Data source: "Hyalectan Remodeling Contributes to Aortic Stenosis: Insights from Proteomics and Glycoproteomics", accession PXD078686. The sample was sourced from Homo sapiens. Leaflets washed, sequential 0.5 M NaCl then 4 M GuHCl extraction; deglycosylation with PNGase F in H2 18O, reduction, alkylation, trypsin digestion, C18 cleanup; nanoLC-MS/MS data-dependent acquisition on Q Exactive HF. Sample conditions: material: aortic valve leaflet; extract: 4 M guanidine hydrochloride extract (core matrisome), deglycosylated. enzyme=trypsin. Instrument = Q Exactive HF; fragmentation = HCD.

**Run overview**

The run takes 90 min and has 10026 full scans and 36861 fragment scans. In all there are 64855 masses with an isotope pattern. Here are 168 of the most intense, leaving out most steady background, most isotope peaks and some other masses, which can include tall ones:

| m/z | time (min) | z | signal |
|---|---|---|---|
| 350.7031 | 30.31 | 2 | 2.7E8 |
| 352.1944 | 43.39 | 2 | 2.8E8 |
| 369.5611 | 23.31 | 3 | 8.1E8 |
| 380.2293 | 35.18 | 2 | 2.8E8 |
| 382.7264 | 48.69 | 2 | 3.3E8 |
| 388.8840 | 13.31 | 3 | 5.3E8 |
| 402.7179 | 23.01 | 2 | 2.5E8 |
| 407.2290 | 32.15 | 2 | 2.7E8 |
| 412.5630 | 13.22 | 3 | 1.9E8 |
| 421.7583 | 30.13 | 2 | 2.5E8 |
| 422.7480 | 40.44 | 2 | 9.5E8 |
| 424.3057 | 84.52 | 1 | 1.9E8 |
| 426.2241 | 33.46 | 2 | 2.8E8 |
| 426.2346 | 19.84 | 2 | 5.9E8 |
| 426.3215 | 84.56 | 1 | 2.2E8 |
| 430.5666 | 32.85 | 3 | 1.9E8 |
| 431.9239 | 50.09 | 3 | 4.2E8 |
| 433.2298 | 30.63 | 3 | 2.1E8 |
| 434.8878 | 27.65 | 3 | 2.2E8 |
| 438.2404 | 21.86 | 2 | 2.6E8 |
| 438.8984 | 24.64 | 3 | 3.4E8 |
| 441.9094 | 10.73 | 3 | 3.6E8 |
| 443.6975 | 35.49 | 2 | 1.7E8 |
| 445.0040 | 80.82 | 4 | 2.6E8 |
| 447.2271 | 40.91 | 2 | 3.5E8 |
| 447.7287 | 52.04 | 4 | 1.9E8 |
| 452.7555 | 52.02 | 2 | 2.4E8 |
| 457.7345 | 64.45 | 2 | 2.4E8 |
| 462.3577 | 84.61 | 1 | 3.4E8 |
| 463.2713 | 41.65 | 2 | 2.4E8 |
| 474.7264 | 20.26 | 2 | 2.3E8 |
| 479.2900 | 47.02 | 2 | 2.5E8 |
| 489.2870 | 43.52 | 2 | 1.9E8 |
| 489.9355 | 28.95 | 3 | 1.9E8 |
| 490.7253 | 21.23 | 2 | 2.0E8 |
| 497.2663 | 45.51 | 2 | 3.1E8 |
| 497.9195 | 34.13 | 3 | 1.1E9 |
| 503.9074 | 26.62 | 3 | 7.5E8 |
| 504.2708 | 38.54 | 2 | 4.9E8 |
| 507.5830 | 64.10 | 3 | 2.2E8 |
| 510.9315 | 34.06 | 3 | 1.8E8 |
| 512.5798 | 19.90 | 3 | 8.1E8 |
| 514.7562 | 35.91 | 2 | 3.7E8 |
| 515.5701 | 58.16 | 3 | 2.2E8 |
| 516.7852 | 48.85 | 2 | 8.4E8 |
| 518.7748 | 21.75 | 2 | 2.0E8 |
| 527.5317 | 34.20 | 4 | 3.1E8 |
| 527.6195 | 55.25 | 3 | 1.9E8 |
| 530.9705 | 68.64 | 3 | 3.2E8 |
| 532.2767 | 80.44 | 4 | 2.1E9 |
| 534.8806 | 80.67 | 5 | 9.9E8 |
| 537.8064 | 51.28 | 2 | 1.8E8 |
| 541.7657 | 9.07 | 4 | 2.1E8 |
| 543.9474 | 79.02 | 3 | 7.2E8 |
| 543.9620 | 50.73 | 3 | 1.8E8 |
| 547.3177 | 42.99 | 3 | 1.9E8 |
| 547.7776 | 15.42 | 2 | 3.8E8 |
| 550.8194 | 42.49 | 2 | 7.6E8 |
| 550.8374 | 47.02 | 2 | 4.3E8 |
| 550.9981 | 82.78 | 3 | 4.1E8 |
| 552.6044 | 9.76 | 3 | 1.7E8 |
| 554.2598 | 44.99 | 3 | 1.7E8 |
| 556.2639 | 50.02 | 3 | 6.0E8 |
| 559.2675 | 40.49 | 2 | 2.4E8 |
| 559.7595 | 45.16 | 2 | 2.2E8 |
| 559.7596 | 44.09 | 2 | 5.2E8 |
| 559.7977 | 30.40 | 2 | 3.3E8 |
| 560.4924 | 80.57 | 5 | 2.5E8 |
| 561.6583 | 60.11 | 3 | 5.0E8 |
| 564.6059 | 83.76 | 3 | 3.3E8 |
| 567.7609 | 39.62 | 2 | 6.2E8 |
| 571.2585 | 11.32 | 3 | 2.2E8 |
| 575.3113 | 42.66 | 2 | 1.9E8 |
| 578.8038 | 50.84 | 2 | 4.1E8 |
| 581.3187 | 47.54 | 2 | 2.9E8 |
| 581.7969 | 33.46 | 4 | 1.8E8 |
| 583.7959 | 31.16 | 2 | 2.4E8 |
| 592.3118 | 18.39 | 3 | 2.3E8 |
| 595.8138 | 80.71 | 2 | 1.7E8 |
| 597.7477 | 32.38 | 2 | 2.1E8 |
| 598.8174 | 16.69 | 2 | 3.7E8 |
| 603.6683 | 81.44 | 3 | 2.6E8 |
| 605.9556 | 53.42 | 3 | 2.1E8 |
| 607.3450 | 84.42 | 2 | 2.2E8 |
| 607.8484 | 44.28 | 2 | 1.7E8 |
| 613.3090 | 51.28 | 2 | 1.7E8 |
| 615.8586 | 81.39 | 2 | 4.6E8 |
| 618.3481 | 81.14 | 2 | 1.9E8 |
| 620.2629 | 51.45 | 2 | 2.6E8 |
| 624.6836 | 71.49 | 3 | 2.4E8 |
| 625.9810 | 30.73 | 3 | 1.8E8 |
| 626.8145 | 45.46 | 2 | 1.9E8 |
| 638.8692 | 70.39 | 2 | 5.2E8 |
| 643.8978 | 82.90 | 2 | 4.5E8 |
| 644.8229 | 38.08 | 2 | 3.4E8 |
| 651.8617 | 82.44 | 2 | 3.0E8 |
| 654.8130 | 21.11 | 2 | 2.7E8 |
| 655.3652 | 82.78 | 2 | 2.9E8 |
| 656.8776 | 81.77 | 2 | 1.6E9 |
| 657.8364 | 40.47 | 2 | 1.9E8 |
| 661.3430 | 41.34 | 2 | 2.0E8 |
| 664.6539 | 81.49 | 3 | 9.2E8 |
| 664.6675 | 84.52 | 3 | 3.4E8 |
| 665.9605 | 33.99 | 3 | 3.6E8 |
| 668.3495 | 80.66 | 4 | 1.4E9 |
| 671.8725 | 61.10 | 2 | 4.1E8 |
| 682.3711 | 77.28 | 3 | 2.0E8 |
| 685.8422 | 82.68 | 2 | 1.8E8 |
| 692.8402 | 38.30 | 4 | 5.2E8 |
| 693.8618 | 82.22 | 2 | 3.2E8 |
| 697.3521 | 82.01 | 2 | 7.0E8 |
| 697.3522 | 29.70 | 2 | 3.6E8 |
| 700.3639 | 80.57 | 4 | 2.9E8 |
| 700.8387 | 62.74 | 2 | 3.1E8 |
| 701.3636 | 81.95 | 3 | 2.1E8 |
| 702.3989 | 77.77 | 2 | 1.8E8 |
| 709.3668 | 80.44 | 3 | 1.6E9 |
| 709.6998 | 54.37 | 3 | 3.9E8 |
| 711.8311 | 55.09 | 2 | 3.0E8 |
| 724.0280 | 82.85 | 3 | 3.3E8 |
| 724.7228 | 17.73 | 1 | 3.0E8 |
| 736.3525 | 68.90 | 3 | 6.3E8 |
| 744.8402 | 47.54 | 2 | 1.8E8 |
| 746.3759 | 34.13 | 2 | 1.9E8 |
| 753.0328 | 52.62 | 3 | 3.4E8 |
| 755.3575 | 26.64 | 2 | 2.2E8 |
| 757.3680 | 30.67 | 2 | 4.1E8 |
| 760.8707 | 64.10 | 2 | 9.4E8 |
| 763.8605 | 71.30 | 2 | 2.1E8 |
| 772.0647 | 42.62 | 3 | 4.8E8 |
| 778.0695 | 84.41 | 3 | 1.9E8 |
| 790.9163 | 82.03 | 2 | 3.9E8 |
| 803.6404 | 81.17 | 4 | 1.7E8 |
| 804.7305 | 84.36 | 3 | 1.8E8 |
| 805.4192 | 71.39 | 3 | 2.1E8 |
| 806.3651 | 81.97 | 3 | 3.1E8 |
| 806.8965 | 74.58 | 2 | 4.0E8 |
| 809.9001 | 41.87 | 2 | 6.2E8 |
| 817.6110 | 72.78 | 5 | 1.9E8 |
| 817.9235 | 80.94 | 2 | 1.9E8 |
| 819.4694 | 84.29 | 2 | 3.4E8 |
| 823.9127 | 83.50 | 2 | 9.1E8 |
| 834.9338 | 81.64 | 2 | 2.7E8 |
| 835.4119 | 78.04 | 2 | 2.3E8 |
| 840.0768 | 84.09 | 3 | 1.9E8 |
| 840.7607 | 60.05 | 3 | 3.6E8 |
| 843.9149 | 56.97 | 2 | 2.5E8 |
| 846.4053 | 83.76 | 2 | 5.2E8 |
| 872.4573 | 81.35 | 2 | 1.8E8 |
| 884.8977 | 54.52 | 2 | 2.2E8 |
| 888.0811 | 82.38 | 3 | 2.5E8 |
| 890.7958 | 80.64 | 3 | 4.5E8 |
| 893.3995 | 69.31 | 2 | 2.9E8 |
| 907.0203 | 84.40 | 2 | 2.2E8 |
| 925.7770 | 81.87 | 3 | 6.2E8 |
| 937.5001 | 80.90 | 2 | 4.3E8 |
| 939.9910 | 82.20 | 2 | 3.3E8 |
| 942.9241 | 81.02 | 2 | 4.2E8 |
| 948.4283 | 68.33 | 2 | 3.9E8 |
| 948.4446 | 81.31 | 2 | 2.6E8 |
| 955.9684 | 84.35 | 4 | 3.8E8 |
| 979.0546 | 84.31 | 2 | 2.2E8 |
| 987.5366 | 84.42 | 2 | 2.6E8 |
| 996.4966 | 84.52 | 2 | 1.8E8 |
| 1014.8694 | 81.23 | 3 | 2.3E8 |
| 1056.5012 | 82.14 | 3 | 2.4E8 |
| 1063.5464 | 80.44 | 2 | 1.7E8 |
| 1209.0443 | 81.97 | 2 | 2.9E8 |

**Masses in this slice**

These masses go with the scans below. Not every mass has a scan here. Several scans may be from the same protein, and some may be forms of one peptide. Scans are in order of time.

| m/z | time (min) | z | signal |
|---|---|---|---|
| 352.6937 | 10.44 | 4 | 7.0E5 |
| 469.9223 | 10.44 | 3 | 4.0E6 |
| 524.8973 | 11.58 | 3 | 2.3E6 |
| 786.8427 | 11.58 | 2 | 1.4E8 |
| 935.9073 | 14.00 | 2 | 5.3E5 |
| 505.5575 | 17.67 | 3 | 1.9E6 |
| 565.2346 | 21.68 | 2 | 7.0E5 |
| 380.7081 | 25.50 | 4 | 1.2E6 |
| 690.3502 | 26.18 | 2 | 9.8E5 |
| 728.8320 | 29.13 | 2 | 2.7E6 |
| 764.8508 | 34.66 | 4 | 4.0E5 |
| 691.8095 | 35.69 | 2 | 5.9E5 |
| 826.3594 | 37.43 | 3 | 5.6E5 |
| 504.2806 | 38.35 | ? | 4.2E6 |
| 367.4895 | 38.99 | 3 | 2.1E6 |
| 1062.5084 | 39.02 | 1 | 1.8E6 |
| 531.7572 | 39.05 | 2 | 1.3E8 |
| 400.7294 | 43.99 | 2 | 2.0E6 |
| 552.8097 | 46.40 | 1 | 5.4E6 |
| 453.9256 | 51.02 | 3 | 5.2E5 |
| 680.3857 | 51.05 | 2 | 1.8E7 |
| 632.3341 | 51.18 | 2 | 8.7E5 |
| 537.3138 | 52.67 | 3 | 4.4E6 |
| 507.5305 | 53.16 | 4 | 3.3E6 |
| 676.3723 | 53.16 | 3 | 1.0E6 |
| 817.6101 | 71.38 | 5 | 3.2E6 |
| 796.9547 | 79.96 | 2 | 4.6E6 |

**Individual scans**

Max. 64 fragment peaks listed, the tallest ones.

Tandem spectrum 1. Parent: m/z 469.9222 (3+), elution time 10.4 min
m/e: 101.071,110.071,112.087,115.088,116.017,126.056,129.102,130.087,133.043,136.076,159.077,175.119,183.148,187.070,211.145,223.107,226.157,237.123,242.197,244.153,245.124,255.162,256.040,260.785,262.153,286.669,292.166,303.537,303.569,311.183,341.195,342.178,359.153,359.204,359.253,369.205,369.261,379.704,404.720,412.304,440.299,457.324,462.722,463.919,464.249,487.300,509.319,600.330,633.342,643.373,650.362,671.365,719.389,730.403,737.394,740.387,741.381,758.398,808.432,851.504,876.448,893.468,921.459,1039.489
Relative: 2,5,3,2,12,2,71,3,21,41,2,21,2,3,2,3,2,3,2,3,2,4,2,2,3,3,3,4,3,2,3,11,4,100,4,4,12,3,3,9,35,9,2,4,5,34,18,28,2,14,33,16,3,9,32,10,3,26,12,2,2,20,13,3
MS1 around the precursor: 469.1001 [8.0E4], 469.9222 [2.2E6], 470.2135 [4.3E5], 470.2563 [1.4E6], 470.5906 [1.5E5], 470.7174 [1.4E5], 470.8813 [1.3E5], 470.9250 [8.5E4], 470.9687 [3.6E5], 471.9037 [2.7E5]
Proposed sequence: RIVAC(+57.02)ASYKPSR
Estimated confidence: 99%
Labelled peaks:
| m/z | ion |
|---|---|
| 112.087 | immonium R-NH3 |
| 133.043 | immonium C(cam) |
| 136.076 | immonium Y |
| 159.077 | int. AS |
| 175.119 | y1+ |
| 226.157 | int. KP |
| 242.197 | a2+ |
| 244.153 | y4++ |
| 245.124 | y2-NH3+ |
| 262.153 | y2+ |
| 292.166 | int. YK |
| 341.195 | y3-H2O+ |
| 342.178 | y3-NH3+ |
| 359.204 | y3+ |
| 369.205 | y6++ |
| 369.261 | b3+ |
| 379.704 | b7++ |
| 404.720 | y7++ |
| 412.304 | a4+ |
| 440.299 | b4+ |
| 463.919 | parent-H2O+++ |
| 464.249 | parent-NH3+++ |
| 487.300 | y4+ |
| 600.330 | b5+ |
| 633.342 | y5-NH3+ |
| 643.373 | a6+ |
| 650.362 | y5+ |
| 671.365 | b6+ |
| 719.389 | y6-H2O+ |
| 730.403 | a7+ |
| 737.394 | y6+ |
| 740.387 | b7-H2O+ |
| 758.398 | b7+ |
| 808.432 | y7+ |
| 893.468 | a8+ |
| 921.459 | b8+ |
| 1039.489 | y9+ |

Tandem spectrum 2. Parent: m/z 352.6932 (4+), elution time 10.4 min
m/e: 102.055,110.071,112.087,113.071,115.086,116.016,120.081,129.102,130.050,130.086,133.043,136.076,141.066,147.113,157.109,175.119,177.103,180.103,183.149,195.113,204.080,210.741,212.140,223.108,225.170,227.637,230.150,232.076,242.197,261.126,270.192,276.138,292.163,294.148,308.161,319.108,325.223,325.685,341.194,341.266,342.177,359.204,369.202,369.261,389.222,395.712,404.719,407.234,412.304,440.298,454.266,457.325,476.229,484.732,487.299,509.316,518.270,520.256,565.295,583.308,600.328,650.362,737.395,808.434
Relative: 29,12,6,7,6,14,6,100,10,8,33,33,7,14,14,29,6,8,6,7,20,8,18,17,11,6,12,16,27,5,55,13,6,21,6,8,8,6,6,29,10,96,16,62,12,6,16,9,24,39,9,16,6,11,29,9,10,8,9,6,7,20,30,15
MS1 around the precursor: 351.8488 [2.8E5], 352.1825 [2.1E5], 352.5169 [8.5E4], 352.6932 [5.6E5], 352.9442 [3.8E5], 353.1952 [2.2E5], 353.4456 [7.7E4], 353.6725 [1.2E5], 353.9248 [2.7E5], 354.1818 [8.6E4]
The same neutral mass as scan 1, in a different charge state and at about the same time. Recurring here: scan 1's y1+, y3+, y4+, y5+, y6+, y6++, y7+ and y7++.
Proposed sequence: RIVAC(+57.02)ASYKPSR
Estimated confidence: 99%
Labelled peaks:
| m/z | ion |
|---|---|
| 112.087 | immonium R-NH3 |
| 133.043 | immonium C(cam) |
| 136.076 | immonium Y |
| 157.109 | y1-H2O+ |
| 175.119 | y1+ |
| 204.080 | int. AC(+57.02)-CO |
| 212.140 | b4-NH3++ |
| 232.076 | int. AC(+57.02) |
| 242.197 | a2+ |
| 270.192 | b2+ |
| 292.163 | int. YK |
| 319.108 | int. C(+57.02)AS |
| 325.685 | y5++ |
| 341.194 | y3-H2O+ |
| 341.266 | a3+ |
| 342.177 | y3-NH3+ |
| 359.204 | y3+ |
| 369.202 | y6++ |
| 369.261 | b3+ |
| 395.712 | y7-H2O++ |
| 404.719 | y7++ |
| 412.304 | a4+ |
| 440.298 | b4+ |
| 484.732 | y8++ |
| 487.299 | y4+ |
| 520.256 | y9++ |
| 565.295 | b10-NH3++ |
| 600.328 | b5+ |
| 650.362 | y5+ |
| 737.395 | y6+ |
| 808.434 | y7+ |

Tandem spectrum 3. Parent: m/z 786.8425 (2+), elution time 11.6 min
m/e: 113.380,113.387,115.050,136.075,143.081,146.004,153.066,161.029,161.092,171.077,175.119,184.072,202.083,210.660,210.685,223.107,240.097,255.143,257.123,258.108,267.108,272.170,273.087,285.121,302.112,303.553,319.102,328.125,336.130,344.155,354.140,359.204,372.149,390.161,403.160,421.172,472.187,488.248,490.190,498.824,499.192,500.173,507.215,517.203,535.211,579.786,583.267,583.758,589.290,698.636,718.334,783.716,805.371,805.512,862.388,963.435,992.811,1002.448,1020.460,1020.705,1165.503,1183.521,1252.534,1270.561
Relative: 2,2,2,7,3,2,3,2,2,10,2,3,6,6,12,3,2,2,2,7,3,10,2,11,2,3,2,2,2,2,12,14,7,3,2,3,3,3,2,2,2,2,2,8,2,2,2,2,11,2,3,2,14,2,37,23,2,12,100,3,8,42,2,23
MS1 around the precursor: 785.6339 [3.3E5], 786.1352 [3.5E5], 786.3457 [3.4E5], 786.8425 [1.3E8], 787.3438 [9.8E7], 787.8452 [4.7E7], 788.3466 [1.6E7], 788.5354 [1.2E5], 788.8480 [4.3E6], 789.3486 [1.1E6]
Proposed sequence: GGSTSYGTGSETESPR
Estimated confidence: 99%
Labelled peaks:
| m/z | ion |
|---|---|
| 115.050 | b2+ |
| 136.075 | immonium Y |
| 175.119 | y1+ |
| 184.072 | b3-H2O+ |
| 202.083 | b3+ |
| 255.143 | y2-NH3+ |
| 272.170 | y2+ |
| 285.121 | b4-H2O+ |
| 359.204 | y3+ |
| 372.149 | b5-H2O+ |
| 390.161 | b5+ |
| 488.248 | y4+ |
| 535.211 | b6-H2O+ |
| 583.267 | y11-H2O++ |
| 583.758 | y11-NH3++ |
| 589.290 | y5+ |
| 718.334 | y6+ |
| 805.371 | y7+ |
| 862.388 | y8+ |
| 963.435 | y9+ |
| 1002.448 | y10-H2O+ |
| 1020.460 | y10+ |
| 1165.503 | y11-H2O+ |
| 1183.521 | y11+ |
| 1252.534 | y12-H2O+ |
| 1270.561 | y12+ |

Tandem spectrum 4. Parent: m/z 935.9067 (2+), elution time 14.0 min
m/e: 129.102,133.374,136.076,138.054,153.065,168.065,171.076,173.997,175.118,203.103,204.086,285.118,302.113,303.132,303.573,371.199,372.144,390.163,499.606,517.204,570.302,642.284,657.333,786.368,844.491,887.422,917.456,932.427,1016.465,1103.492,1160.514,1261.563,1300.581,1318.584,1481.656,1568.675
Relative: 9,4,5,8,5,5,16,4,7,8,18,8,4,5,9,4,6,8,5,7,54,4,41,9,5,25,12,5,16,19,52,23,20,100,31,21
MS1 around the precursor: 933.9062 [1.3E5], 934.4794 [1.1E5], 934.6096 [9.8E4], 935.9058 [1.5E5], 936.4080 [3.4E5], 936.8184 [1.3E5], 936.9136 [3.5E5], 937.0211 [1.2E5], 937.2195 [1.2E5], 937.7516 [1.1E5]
Against scan 3, this peptide measures about 298.13 Da heavier. Recurring here: scan 3's b5+. Shifted by that mass: scan 3's y2+ to 570.302 (y5+ here), y3+ to 657.333 (y6+ here), y4+ to 786.368 (y7+ here), y5+ to 887.422 (y8+ here), y6+ to 1016.465 (y9+ here).
Proposed sequence: GGSTSYGTGSETESPRNPS
Estimated confidence: 99%
Labelled peaks:
| m/z | ion |
|---|---|
| 136.076 | immonium Y |
| 203.103 | y2+ |
| 285.118 | b4-H2O+ |
| 303.132 | b4+ |
| 372.144 | b5-H2O+ |
| 390.163 | b5+ |
| 570.302 | y5+ |
| 657.333 | y6+ |
| 786.368 | y7+ |
| 887.422 | y8+ |
| 1016.465 | y9+ |
| 1103.492 | y10+ |
| 1160.514 | y11+ |
| 1261.563 | y12+ |
| 1300.581 | y13-H2O+ |
| 1318.584 | y13+ |
| 1481.656 | y14+ |
| 1568.675 | y15+ |

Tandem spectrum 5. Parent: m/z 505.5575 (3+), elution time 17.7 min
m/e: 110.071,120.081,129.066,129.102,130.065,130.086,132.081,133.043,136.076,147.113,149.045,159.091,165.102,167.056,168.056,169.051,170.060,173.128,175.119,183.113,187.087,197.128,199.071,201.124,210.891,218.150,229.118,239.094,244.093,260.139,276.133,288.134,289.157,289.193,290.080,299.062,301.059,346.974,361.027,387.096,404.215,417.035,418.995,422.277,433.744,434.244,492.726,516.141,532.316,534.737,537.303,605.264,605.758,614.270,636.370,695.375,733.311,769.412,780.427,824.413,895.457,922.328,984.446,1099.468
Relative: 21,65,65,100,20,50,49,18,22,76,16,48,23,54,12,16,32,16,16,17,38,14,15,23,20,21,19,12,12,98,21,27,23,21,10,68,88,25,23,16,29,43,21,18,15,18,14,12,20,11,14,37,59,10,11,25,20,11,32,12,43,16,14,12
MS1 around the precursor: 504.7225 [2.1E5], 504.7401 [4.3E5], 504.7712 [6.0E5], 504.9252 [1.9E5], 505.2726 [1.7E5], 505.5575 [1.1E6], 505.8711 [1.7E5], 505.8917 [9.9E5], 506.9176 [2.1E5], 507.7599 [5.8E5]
Proposed sequence: TWQDC(+57.02)EYKDAAK
Estimated confidence: 99%
Labelled peaks:
| m/z | ion |
|---|---|
| 129.102 | y1-H2O+ |
| 130.086 | y1-NH3+ |
| 133.043 | immonium C(cam) |
| 136.076 | immonium Y |
| 147.113 | y1+ |
| 159.091 | immonium W |
| 201.124 | y2-NH3+ |
| 218.150 | y2+ |
| 260.139 | a2+ |
| 288.134 | b2+ |
| 404.215 | y4+ |
| 492.726 | y8++ |
| 605.264 | y10-H2O++ |
| 605.758 | y10-NH3++ |
| 614.270 | y10++ |
| 695.375 | y6+ |
| 824.413 | y7+ |
| 984.446 | y8+ |
| 1099.468 | y9+ |
Likely co-fragmented peptide: LDGSVDFKK, charge 2, m/z 504.77; its peaks: b2+ 229.118, y3+ 422.277, y4+ 537.303, y5+ 636.370, y7+ 780.427, y8+ 895.457

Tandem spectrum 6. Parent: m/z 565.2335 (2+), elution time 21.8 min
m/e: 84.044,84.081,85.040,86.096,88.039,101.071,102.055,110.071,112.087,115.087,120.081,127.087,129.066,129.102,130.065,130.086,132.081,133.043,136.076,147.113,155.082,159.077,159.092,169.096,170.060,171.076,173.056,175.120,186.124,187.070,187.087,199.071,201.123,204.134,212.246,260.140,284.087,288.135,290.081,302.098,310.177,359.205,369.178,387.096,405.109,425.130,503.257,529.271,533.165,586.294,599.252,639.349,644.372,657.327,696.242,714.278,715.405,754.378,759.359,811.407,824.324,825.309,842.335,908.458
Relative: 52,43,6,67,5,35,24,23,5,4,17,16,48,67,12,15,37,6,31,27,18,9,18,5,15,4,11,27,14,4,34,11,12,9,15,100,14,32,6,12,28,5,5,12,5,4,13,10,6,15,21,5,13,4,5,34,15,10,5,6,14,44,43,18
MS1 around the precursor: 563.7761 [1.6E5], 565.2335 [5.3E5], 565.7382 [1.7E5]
Compared with scan 5, the neutral mass is about 385.20 Da lighter. Recurring here: that scan's b2+ and y1+. Moved by the same mass: scan 5's y6+ to 310.177 (y2+ here), y8+ to 599.252 (y4+ here), y9+ to 714.278 (y5+ here).
Proposed sequence: TWQDC(+57.02)EYK
Estimated confidence: 99%
Labelled peaks:
| m/z | ion |
|---|---|
| 84.044 | immonium E-H2O |
| 84.081 | immonium K-NH3 |
| 88.039 | immonium D |
| 101.071 | immonium Q |
| 102.055 | immonium E |
| 129.102 | y1-H2O+ |
| 130.086 | y1-NH3+ |
| 133.043 | immonium C(cam) |
| 136.076 | immonium Y |
| 147.113 | y1+ |
| 159.092 | immonium W |
| 260.140 | a2+ |
| 288.135 | b2+ |
| 310.177 | y2+ |
| 387.096 | int. DC(+57.02)E-H2O |
| 405.109 | int. DC(+57.02)E |
| 533.165 | int. QDC(+57.02)E |
| 599.252 | y4+ |
| 714.278 | y5+ |
| 824.324 | y6-H2O+ |
| 825.309 | y6-NH3+ |
| 842.335 | y6+ |

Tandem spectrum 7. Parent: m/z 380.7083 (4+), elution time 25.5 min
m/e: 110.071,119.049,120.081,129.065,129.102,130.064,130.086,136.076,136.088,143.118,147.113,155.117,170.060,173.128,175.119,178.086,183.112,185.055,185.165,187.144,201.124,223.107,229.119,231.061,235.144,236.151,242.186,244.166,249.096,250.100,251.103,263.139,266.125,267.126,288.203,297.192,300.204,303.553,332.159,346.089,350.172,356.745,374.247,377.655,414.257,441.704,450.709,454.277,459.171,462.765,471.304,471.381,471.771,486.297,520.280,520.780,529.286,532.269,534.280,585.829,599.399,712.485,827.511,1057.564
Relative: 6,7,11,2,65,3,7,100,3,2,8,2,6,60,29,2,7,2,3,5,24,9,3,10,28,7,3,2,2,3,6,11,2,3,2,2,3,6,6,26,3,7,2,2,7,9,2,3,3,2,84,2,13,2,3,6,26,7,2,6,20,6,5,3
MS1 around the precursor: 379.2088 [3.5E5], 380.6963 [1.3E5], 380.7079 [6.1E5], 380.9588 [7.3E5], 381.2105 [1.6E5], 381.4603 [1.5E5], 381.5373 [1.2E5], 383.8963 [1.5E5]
Proposed sequence: VYSLN(+0.98)DDLKPAKR
Estimated confidence: 99%
Labelled peaks:
| m/z | ion |
|---|---|
| 136.076 | immonium Y |
| 173.128 | int. SL-CO |
| 175.119 | y1+ |
| 183.112 | int. SL-H2O |
| 201.124 | int. SL |
| 223.107 | int. YS-CO |
| 229.119 | int. LN(+0.98) |
| 231.061 | int. N(+0.98)D |
| 235.144 | a2+ |
| 242.186 | int. LK |
| 251.103 | int. YS |
| 263.139 | b2+ |
| 297.192 | int. KPA |
| 300.204 | y5++ |
| 332.159 | b3-H2O+ |
| 346.089 | int. N(+0.98)DD |
| 350.172 | b3+ |
| 356.745 | y6++ |
| 374.247 | y3+ |
| 414.257 | y7++ |
| 454.277 | y4-NH3+ |
| 459.171 | int. LN(+0.98)DD |
| 462.765 | y8-H2O++ |
| 471.304 | y4+ |
| 471.771 | y8++ |
| 520.280 | y9-H2O++ |
| 529.286 | y9++ |
| 585.829 | y10++ |
| 599.399 | y5+ |
| 712.485 | y6+ |
| 827.511 | y7+ |
| 1057.564 | y9+ |

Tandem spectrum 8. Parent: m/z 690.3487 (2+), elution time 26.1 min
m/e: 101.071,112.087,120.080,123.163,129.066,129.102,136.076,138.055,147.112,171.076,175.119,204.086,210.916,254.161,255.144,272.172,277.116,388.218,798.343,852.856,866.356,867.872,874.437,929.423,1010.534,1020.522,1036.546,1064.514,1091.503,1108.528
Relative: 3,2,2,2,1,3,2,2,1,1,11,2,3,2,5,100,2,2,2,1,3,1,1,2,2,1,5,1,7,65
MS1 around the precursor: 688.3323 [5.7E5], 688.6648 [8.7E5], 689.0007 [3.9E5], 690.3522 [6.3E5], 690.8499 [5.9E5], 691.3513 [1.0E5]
Proposed sequence: RESYSGVTLDPR
Estimated confidence: 60%
Labelled peaks:
| m/z | ion |
|---|---|
| 112.087 | immonium R-NH3 |
| 136.076 | immonium Y |
| 175.119 | y1+ |
| 254.161 | y2-H2O+ |
| 255.144 | y2-NH3+ |
| 272.172 | y2+ |
| 1091.503 | b10-NH3+ |
| 1108.528 | b10+ |

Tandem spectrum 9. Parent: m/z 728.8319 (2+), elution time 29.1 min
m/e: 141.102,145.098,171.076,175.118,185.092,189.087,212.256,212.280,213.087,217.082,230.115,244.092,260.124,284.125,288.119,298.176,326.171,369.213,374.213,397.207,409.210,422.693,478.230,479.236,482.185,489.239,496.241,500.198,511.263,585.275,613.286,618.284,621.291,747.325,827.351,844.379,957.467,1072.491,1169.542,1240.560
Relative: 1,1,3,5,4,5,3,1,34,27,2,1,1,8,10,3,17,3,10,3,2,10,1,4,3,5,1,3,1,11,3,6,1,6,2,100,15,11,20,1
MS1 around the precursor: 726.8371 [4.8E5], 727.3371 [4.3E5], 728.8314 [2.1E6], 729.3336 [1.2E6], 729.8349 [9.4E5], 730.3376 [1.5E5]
Proposed sequence: TDAPDLPEEN(+0.98)QAR
Estimated confidence: 98%
Labelled peaks:
| m/z | ion |
|---|---|
| 175.118 | y1+ |
| 185.092 | int. PD-CO |
| 189.087 | a2+ |
| 213.087 | int. PD |
| 217.082 | b2+ |
| 244.092 | int. N(+0.98)Q |
| 260.124 | a3+ |
| 284.125 | int. DAP |
| 288.119 | b3+ |
| 326.171 | int. PDL |
| 374.213 | y3+ |
| 397.207 | int. APDL |
| 422.693 | y7++ |
| 479.236 | y8++ |
| 482.185 | b5-H2O+ |
| 489.239 | y4+ |
| 500.198 | b5+ |
| 585.275 | y10++ |
| 613.286 | b6+ |
| 618.284 | y5+ |
| 747.325 | y6+ |
| 827.351 | y7-NH3+ |
| 844.379 | y7+ |
| 957.467 | y8+ |
| 1072.491 | y9+ |
| 1169.542 | y10+ |

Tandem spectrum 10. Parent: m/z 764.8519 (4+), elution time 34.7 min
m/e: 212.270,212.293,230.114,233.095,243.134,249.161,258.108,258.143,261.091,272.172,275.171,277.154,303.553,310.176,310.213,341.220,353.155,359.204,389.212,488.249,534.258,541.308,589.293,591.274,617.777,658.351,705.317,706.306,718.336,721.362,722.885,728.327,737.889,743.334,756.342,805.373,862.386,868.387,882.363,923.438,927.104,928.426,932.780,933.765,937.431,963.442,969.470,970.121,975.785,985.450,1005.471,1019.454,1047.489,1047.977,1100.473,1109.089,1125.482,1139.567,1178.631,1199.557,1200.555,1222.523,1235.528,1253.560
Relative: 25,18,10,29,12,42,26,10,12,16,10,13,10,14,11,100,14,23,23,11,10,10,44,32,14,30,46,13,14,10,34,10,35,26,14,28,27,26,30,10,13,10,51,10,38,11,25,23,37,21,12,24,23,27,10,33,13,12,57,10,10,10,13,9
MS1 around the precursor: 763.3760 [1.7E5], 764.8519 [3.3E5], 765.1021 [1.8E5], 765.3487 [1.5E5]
Against scan 3, this peptide measures about 1483.71 Da heavier. Recurring here: that scan's y2+, y3+, y4+, y5+, y6+, y7+, y8+ and y9+.
Proposed sequence: MELERPGGN(+0.98)EITRGGSTSYGTGSETESPR
Estimated confidence: 80%
Labelled peaks:
| m/z | ion |
|---|---|
| 233.095 | a2+ |
| 261.091 | b2+ |
| 272.172 | y2+ |
| 359.204 | y3+ |
| 488.249 | y4+ |
| 589.293 | y5+ |
| 718.336 | y6+ |
| 805.373 | y7+ |
| 862.386 | y8+ |
| 928.426 | b18-H2O++ |
| 932.780 | y27+++ |
| 937.431 | b18++ |
| 963.442 | y9+ |
| 975.785 | y28+++ |
| 985.450 | b9+ |
| 1047.489 | b20++ |
| 1199.557 | y24++ |

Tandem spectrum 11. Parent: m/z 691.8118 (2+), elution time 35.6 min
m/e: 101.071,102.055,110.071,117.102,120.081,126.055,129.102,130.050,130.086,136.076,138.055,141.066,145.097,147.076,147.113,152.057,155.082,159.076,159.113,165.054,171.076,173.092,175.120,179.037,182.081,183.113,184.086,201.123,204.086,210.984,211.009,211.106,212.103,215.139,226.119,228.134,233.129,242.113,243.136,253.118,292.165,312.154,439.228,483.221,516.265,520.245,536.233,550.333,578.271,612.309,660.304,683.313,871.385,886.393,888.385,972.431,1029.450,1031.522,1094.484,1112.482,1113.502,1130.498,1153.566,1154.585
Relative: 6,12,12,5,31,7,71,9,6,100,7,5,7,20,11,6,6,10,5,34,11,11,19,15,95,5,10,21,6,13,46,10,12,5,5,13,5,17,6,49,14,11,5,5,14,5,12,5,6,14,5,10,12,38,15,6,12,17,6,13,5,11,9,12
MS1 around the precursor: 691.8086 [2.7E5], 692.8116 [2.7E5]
Proposed sequence: YKEDFSTTGTAY
Estimated confidence: 99%
Labelled peaks:
| m/z | ion |
|---|---|
| 102.055 | immonium E |
| 120.081 | immonium F |
| 136.076 | immonium Y |
| 182.081 | y1+ |
| 253.118 | y2+ |
| 292.165 | b2+ |
| 536.233 | b4+ |
| 871.385 | b7+ |
| 972.431 | b8+ |
| 1029.450 | b9+ |
| 1112.482 | b10-H2O+ |
| 1130.498 | b10+ |

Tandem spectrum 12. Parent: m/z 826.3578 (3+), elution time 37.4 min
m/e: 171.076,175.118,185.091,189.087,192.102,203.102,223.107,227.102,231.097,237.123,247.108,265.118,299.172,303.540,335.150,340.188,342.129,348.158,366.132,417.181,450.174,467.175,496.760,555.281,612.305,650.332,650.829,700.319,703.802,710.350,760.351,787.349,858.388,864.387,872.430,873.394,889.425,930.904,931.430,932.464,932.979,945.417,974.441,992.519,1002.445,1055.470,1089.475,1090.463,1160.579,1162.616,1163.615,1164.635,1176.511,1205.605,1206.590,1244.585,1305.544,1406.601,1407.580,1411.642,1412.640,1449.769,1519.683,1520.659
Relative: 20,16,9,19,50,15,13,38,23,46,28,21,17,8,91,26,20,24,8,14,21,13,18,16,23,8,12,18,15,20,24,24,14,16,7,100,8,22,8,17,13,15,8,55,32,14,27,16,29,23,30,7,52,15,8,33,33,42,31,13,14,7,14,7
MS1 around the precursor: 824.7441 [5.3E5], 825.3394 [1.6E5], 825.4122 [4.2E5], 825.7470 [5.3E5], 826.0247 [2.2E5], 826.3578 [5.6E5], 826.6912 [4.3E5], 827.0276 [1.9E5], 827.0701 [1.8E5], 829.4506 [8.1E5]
Proposed sequence: YFFN(+0.98)LSSMTC(+57.02)EKFFSGGC(+57.02)HR via the M+1 peak
Estimated confidence: 20%
Lower-ranked matches: AC(+57.02)NSSSPALDGC(+57.02)ELLC(+57.02)C(+57.02)GRGHR - 15%
Labelled peaks (top candidate):
| m/z | ion |
|---|---|
| 175.118 | y1+ |
| 265.118 | y4++ |

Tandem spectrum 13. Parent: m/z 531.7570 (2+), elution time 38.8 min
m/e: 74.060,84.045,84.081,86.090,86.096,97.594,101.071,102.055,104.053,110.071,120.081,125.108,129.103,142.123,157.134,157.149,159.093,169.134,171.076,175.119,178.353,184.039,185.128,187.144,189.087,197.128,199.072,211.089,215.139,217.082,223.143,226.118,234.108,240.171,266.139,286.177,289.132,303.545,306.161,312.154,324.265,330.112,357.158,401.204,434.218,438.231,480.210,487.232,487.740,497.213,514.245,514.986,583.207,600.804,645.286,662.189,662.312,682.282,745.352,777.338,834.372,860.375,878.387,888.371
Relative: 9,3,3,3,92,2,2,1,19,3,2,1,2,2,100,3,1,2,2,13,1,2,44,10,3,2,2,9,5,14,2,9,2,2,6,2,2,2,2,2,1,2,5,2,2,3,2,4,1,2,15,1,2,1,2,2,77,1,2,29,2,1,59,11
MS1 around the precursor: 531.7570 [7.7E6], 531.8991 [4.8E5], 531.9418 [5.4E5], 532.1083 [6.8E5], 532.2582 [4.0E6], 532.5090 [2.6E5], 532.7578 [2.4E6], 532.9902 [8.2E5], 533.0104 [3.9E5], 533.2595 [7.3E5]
Proposed sequence: ALTDMPQMR
Estimated confidence: 99%
Labelled peaks:
| m/z | ion |
|---|---|
| 74.060 | immonium T |
| 84.045 | immonium Q-NH3 |
| 86.096 | immonium L/I |
| 101.071 | immonium Q |
| 104.053 | immonium M |
| 157.134 | a2+ |
| 175.119 | y1+ |
| 185.128 | b2+ |
| 187.144 | int. LT-CO |
| 189.087 | int. TD-CO |
| 197.128 | int. LT-H2O |
| 199.072 | int. TD-H2O |
| 215.139 | int. LT |
| 217.082 | int. TD |
| 226.118 | int. PQ |
| 266.139 | y4++ |
| 286.177 | b3+ |
| 289.132 | y2-NH3+ |
| 306.161 | y2+ |
| 357.158 | int. MPQ |
| 401.204 | b4+ |
| 434.218 | y3+ |
| 487.232 | y8-H2O++ |
| 514.245 | y4-NH3+ |
| 645.286 | y5-NH3+ |
| 662.312 | y5+ |
| 777.338 | y6+ |
| 860.375 | y7-H2O+ |
| 878.387 | y7+ |

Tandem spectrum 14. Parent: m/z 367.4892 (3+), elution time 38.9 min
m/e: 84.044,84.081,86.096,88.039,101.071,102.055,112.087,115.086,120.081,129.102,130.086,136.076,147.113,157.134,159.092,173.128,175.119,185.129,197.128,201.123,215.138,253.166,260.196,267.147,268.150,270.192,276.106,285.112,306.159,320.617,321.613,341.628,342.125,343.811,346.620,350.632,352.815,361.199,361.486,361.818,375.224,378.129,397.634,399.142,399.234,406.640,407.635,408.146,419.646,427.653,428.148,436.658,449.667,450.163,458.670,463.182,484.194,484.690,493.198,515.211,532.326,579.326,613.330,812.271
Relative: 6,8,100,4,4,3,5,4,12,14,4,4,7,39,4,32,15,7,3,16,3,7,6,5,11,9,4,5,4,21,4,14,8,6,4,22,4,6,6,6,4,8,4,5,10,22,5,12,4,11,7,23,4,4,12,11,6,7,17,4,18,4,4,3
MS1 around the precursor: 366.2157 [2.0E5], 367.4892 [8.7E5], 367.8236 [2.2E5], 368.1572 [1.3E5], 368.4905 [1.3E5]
Proposed sequence: none found

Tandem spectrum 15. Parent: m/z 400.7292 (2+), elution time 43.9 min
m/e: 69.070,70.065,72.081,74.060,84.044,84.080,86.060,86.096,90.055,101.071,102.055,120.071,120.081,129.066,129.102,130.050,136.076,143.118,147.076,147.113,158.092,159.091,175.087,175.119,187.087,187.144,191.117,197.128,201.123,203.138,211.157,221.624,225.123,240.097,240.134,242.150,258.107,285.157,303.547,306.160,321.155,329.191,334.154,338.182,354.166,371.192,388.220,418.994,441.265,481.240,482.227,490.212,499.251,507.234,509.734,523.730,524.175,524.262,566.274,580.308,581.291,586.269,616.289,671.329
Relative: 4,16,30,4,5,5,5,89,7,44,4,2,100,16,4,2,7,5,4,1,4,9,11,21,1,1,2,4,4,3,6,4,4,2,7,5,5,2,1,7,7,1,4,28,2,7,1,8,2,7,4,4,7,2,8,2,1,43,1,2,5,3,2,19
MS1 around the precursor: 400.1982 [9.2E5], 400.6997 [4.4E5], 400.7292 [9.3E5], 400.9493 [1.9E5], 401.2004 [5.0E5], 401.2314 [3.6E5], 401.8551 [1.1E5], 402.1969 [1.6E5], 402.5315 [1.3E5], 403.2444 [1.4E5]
Proposed sequence: QLEQVIA
Estimated confidence: 60%
Labelled peaks:
| m/z | ion |
|---|---|
| 72.081 | immonium V |
| 84.044 | immonium E-H2O |
| 86.096 | immonium L/I |
| 90.055 | y1+ |
| 101.071 | a1+ |
| 102.055 | immonium E |
| 203.138 | y2+ |
| 225.123 | b2-NH3+ |
| 242.150 | b2+ |
| 354.166 | b3-NH3+ |
| 371.192 | b3+ |
| 481.240 | b4-H2O+ |
| 482.227 | b4-NH3+ |
| 499.251 | b4+ |
| 580.308 | b5-H2O+ |
| 581.291 | b5-NH3+ |

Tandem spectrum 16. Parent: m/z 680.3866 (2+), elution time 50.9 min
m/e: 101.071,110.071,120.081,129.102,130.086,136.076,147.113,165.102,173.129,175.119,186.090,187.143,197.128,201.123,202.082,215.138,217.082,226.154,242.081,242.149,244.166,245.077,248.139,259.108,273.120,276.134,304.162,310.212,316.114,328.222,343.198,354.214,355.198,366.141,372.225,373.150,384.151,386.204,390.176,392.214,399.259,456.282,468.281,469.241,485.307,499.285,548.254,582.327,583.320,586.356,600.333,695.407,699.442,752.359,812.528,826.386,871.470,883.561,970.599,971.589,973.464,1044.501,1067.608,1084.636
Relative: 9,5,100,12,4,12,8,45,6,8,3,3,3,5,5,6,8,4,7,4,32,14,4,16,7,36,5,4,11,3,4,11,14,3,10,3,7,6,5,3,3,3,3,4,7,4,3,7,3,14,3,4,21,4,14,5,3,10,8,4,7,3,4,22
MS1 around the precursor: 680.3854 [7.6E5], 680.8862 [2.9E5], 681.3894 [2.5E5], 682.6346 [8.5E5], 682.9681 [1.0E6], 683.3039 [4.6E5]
Proposed sequence: FQNSAILTIQPK
Estimated confidence: 99%
Labelled peaks:
| m/z | ion |
|---|---|
| 101.071 | immonium Q |
| 120.081 | immonium F |
| 129.102 | y1-H2O+ |
| 130.086 | y1-NH3+ |
| 147.113 | y1+ |
| 187.143 | int. LT-CO |
| 197.128 | int. LT-H2O |
| 202.082 | int. NS |
| 215.138 | int. LT |
| 226.154 | y2-H2O+ |
| 242.149 | int. IQ |
| 244.166 | y2+ |
| 248.139 | a2+ |
| 259.108 | b2-NH3+ |
| 273.120 | int. NSA |
| 276.134 | b2+ |
| 310.212 | int. ILT-H2O |
| 328.222 | int. ILT |
| 343.198 | int. TIQ |
| 354.214 | y3-H2O+ |
| 355.198 | y3-NH3+ |
| 372.225 | y3+ |
| 373.150 | b3-NH3+ |
| 386.204 | int. NSAI |
| 390.176 | b3+ |
| 399.259 | int. AILT |
| 456.282 | int. LTIQ |
| 468.281 | y4-NH3+ |
| 485.307 | y4+ |
| 548.254 | b5+ |
| 586.356 | y5+ |
| 699.442 | y6+ |
| 812.528 | y7+ |
| 883.561 | y8+ |
| 970.599 | y9+ |
| 1067.608 | y10-NH3+ |
| 1084.636 | y10+ |

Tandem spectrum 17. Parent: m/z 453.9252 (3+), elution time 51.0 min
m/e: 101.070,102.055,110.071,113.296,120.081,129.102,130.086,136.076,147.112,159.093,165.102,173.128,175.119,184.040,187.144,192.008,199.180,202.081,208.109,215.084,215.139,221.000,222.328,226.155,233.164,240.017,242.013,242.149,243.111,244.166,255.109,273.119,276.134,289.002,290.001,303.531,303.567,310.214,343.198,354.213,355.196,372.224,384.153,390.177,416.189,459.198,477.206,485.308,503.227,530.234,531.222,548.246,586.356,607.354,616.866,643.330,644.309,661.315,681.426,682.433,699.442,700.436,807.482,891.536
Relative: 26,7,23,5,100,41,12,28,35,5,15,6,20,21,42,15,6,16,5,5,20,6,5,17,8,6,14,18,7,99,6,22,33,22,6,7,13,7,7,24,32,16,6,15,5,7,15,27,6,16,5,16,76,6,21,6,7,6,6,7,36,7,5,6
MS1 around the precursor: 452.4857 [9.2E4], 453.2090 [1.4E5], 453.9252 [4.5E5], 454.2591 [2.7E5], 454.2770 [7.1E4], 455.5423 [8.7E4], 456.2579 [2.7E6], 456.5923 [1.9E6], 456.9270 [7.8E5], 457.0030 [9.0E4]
Same neutral mass as scan 16, in a different charge state and at about the same time. The peaks in common include scan 16's b3+, b5+, y1+, y2+, y3+, y4+, y5+ and y6+.
Proposed sequence: FQNSAILTIQPK
Estimated confidence: 99%
Labelled peaks:
| m/z | ion |
|---|---|
| 101.070 | immonium Q |
| 120.081 | immonium F |
| 129.102 | y1-H2O+ |
| 130.086 | y1-NH3+ |
| 147.112 | y1+ |
| 187.144 | int. LT-CO |
| 202.081 | int. NS |
| 215.139 | int. LT |
| 226.155 | y2-H2O+ |
| 242.149 | int. IQ |
| 243.111 | int. QN |
| 244.166 | y2+ |
| 255.109 | int. NSA-H2O |
| 273.119 | int. NSA |
| 276.134 | b2+ |
| 343.198 | int. TIQ |
| 354.213 | y3-H2O+ |
| 355.196 | y3-NH3+ |
| 372.224 | y3+ |
| 390.177 | b3+ |
| 459.198 | b4-H2O+ |
| 477.206 | b4+ |
| 485.308 | y4+ |
| 530.234 | b5-H2O+ |
| 531.222 | b5-NH3+ |
| 548.246 | b5+ |
| 586.356 | y5+ |
| 644.309 | b6-NH3+ |
| 681.426 | y6-H2O+ |
| 699.442 | y6+ |

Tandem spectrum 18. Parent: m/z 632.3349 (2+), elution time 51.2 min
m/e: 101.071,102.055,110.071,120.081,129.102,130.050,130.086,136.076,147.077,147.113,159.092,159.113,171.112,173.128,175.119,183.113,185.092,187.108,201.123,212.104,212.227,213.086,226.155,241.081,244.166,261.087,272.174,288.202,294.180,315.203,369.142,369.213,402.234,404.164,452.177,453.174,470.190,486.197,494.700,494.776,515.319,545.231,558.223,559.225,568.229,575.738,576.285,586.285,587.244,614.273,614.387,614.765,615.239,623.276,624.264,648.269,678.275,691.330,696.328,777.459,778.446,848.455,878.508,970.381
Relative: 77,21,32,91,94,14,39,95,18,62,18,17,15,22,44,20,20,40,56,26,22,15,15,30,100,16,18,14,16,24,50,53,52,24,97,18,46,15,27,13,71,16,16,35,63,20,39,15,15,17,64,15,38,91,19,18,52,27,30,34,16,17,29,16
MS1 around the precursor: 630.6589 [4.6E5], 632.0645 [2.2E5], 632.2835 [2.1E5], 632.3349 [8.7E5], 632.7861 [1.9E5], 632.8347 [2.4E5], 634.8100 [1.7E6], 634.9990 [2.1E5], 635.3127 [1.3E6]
Proposed sequence: QEQTYVISAPK
Estimated confidence: 99%
Labelled peaks:
| m/z | ion |
|---|---|
| 101.071 | a1+ |
| 102.055 | immonium E |
| 129.102 | y1-H2O+ |
| 130.086 | y1-NH3+ |
| 136.076 | immonium Y |
| 147.113 | y1+ |
| 226.155 | y2-H2O+ |
| 241.081 | b2-NH3+ |
| 244.166 | y2+ |
| 315.203 | y3+ |
| 369.142 | b3-NH3+ |
| 369.213 | int. ISAP |
| 402.234 | y4+ |
| 470.190 | b4-NH3+ |
| 494.776 | y9-H2O++ |
| 515.319 | y5+ |
| 614.387 | y6+ |

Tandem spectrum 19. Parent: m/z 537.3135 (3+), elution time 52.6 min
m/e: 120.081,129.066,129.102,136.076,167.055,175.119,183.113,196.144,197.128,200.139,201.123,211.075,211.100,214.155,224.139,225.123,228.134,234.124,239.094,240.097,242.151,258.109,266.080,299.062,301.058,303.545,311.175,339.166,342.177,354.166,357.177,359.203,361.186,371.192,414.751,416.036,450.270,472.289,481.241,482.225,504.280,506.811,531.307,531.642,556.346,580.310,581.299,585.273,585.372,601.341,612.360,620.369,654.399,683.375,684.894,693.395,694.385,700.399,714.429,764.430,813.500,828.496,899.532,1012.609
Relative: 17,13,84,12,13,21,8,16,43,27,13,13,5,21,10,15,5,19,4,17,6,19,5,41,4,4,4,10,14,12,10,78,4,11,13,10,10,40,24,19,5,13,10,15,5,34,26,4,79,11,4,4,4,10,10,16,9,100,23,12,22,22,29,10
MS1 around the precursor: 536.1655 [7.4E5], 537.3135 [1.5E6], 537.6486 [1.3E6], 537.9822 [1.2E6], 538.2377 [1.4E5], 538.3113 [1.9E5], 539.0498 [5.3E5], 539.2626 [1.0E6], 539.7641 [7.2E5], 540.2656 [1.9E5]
Proposed sequence: QLEQVIAKDLLPSR
Estimated confidence: 99%
Labelled peaks:
| m/z | ion |
|---|---|
| 175.119 | y1+ |
| 200.139 | int. AK |
| 214.155 | a2+ |
| 224.139 | b2-H2O+ |
| 225.123 | b2-NH3+ |
| 228.134 | y4-NH3++ |
| 240.097 | int. EQ-H2O |
| 242.151 | b2+ |
| 258.109 | int. EQ |
| 339.166 | int. EQV-H2O |
| 342.177 | y3-NH3+ |
| 354.166 | b3-NH3+ |
| 357.177 | int. EQV |
| 359.203 | y3+ |
| 371.192 | b3+ |
| 414.751 | y7++ |
| 450.270 | y8++ |
| 472.289 | y4+ |
| 481.241 | b4-H2O+ |
| 482.225 | b4-NH3+ |
| 504.280 | b9-H2O++ |
| 506.811 | y9++ |
| 531.307 | parent-H2O+++ |
| 531.642 | parent-NH3+++ |
| 556.346 | y10++ |
| 580.310 | b5-H2O+ |
| 581.299 | b5-NH3+ |
| 585.372 | y5+ |
| 620.369 | y11++ |
| 683.375 | y6-NH3+ |
| 684.894 | y12++ |
| 693.395 | b6-H2O+ |
| 700.399 | y6+ |
| 764.430 | b7-H2O+ |
| 828.496 | y7+ |
| 899.532 | y8+ |
| 1012.609 | y9+ |

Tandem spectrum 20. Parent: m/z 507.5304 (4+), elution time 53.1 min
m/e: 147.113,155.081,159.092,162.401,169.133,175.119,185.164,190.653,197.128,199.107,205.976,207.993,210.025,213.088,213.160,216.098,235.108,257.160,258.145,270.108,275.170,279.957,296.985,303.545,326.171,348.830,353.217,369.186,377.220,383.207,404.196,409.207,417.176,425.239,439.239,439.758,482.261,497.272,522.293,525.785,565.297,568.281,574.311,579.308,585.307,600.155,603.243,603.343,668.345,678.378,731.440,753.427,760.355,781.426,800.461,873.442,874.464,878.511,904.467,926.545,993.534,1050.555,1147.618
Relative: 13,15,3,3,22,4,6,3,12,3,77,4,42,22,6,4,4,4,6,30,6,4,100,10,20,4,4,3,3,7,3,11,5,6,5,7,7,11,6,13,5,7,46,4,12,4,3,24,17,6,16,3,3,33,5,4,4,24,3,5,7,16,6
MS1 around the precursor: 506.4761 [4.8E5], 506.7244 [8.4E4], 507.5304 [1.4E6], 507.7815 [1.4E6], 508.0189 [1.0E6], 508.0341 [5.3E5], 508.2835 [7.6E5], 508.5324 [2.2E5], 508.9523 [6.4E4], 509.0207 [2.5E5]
Proposed sequence: MKPVPDLVPGN(+0.98)FKSQLQK
Estimated confidence: 99%
Labelled peaks:
| m/z | ion |
|---|---|
| 147.113 | y1+ |
| 257.160 | y2-H2O+ |
| 258.145 | y2-NH3+ |
| 270.108 | int. PGN(+0.98) |
| 275.170 | y2+ |
| 326.171 | int. PDL |
| 383.207 | y10+++ |
| 409.207 | int. PVPD |
| 417.176 | int. PGN(+0.98)F |
| 425.239 | int. VPDL |
| 439.239 | b4-NH3+ |
| 439.758 | y7++ |
| 497.272 | y8++ |
| 522.293 | int. PVPDL |
| 525.785 | y9++ |
| 565.297 | y10-H2O++ |
| 574.311 | y10++ |
| 603.343 | y5+ |
| 668.345 | b6+ |
| 731.440 | y6+ |
| 753.427 | a7+ |
| 781.426 | b7+ |
| 878.511 | y7+ |
| 993.534 | y8+ |
| 1050.555 | y9+ |
| 1147.618 | y10+ |

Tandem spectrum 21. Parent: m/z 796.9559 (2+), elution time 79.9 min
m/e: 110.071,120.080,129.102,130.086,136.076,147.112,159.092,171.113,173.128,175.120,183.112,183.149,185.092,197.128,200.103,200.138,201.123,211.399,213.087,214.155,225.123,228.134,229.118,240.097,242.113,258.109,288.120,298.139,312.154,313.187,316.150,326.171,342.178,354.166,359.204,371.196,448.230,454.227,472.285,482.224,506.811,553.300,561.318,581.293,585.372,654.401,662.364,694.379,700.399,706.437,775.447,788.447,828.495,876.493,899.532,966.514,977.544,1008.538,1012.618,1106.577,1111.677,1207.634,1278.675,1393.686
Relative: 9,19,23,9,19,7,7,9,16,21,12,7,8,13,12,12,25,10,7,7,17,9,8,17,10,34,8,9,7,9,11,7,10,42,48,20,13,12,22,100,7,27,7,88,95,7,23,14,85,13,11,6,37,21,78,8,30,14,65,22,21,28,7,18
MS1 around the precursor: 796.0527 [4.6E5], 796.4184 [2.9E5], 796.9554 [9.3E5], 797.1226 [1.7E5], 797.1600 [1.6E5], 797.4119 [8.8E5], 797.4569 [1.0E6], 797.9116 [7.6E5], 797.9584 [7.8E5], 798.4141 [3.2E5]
Against scan 19, this peptide measures about 17.02 Da lighter. Recurring here: that scan's y3+, y4+, y5+, y6+, y7+, y8+, y9+ and y9++. Shifted by that mass: scan 19's b2+ to 225.123, b3+ to 354.166.
Proposed sequence: (-17.03)-QLEQVIAKDLLPSR
Estimated confidence: 99%
Labelled peaks:
| m/z | ion |
|---|---|
| 175.120 | y1+ |
| 185.092 | int. PS |
| 197.128 | a2+ |
| 200.138 | int. AK |
| 225.123 | b2+ |
| 228.134 | int. QV |
| 229.118 | int. DL |
| 240.097 | int. EQ-H2O |
| 258.109 | int. EQ |
| 326.171 | a3+ |
| 342.178 | y3-NH3+ |
| 354.166 | b3+ |
| 359.204 | y3+ |
| 454.227 | a4+ |
| 472.285 | y4+ |
| 482.224 | b4+ |
| 506.811 | y9++ |
| 553.300 | a5+ |
| 561.318 | b10++ |
| 581.293 | b5+ |
| 585.372 | y5+ |
| 694.379 | b6+ |
| 700.399 | y6+ |
| 788.447 | parent-NH3++ |
| 828.495 | y7+ |
| 899.532 | y8+ |
| 1008.538 | b9+ |
| 1012.618 | y9+ |
| 1111.677 | y10+ |
Likely co-fragmented peptide: VTDATETTITISWR, charge 2, m/z 797.41; its peaks: b2+ 201.123, b3+ 316.150, y3+ 448.230, y5+ 662.364, y6+ 775.447, y7+ 876.493, y8+ 977.544, y9+ 1106.577, y10+ 1207.634, y11+ 1278.675

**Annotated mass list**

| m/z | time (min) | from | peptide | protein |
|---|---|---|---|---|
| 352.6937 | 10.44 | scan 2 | RIVAC(+57.02)ASYKPSR | C5 |
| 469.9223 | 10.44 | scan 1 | RIVAC(+57.02)ASYKPSR | C5 |
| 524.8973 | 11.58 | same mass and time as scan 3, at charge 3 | GGSTSYGTGSETESPR | FGA |
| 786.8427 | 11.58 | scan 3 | GGSTSYGTGSETESPR | FGA |
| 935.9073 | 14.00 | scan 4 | GGSTSYGTGSETESPRNPS | FGA |
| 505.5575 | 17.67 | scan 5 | TWQDC(+57.02)EYKDAAK | KNG1 |
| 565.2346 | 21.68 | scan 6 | TWQDC(+57.02)EYK | KNG1 |
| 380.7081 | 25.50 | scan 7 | VYSLN(+0.98)DDLKPAKR | C5 |
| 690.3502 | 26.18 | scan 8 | RESYSGVTLDPR (uncertain) | C5, if the peptide is right |
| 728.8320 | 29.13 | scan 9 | TDAPDLPEEN(+0.98)QAR | C5 |
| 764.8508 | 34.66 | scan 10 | MELERPGGN(+0.98)EITRGGSTSYGTGSETESPR (uncertain) | FGA, if the peptide is right |
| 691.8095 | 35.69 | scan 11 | YKEDFSTTGTAY | C5 |
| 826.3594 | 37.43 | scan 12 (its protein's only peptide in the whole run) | YFFN(+0.98)LSSMTC(+57.02)EKFFSGGC(+57.02)HR via the M+1 peak (only a guess) | TFPI2, if the peptide is right (rests on one peptide) |
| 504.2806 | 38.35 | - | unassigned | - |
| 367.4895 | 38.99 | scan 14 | unassigned | - |
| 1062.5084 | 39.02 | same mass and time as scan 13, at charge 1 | ALTDMPQMR | FGA |
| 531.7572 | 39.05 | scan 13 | ALTDMPQMR | FGA |
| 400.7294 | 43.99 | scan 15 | QLEQVIA (uncertain) | FGA (or a close relative), if the peptide is right |
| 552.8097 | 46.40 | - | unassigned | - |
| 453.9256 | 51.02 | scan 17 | FQNSAILTIQPK | C5 |
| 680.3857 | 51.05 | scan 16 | FQNSAILTIQPK | C5 |
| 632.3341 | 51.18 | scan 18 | QEQTYVISAPK | C5 |
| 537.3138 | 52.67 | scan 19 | QLEQVIAKDLLPSR | FGA |
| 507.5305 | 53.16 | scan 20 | MKPVPDLVPGN(+0.98)FKSQLQK | FGA |
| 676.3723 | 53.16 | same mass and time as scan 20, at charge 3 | MKPVPDLVPGN(+0.98)FKSQLQK | FGA |
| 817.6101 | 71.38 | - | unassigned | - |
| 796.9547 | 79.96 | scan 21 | (-17.03)-QLEQVIAKDLLPSR | FGA |

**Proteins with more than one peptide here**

- Scans 1, 2, 7, 9, 11, 16, 17 and 18: 6 peptides of Complement C5 (C5, P01031). These scans cover residues 19-29, 79-90, 145-157, 205-216, 437-449 and 1401-1412 of its 1676 residues. Scan 8 may belong here too.
- Scans 3, 4, 13, 19, 20 and 21: 5 peptides of Fibrinogen alpha chain (FGA, P02671). These scans cover residues 203-216, 226-243, 250-258 and 272-290 of its 866 residues. Scans 10 and 15 may belong here too.
- Scans 5 and 6: 2 peptides of Kininogen-1 (KNG1, P01042). These scans cover residues 90-101 of its 644 residues.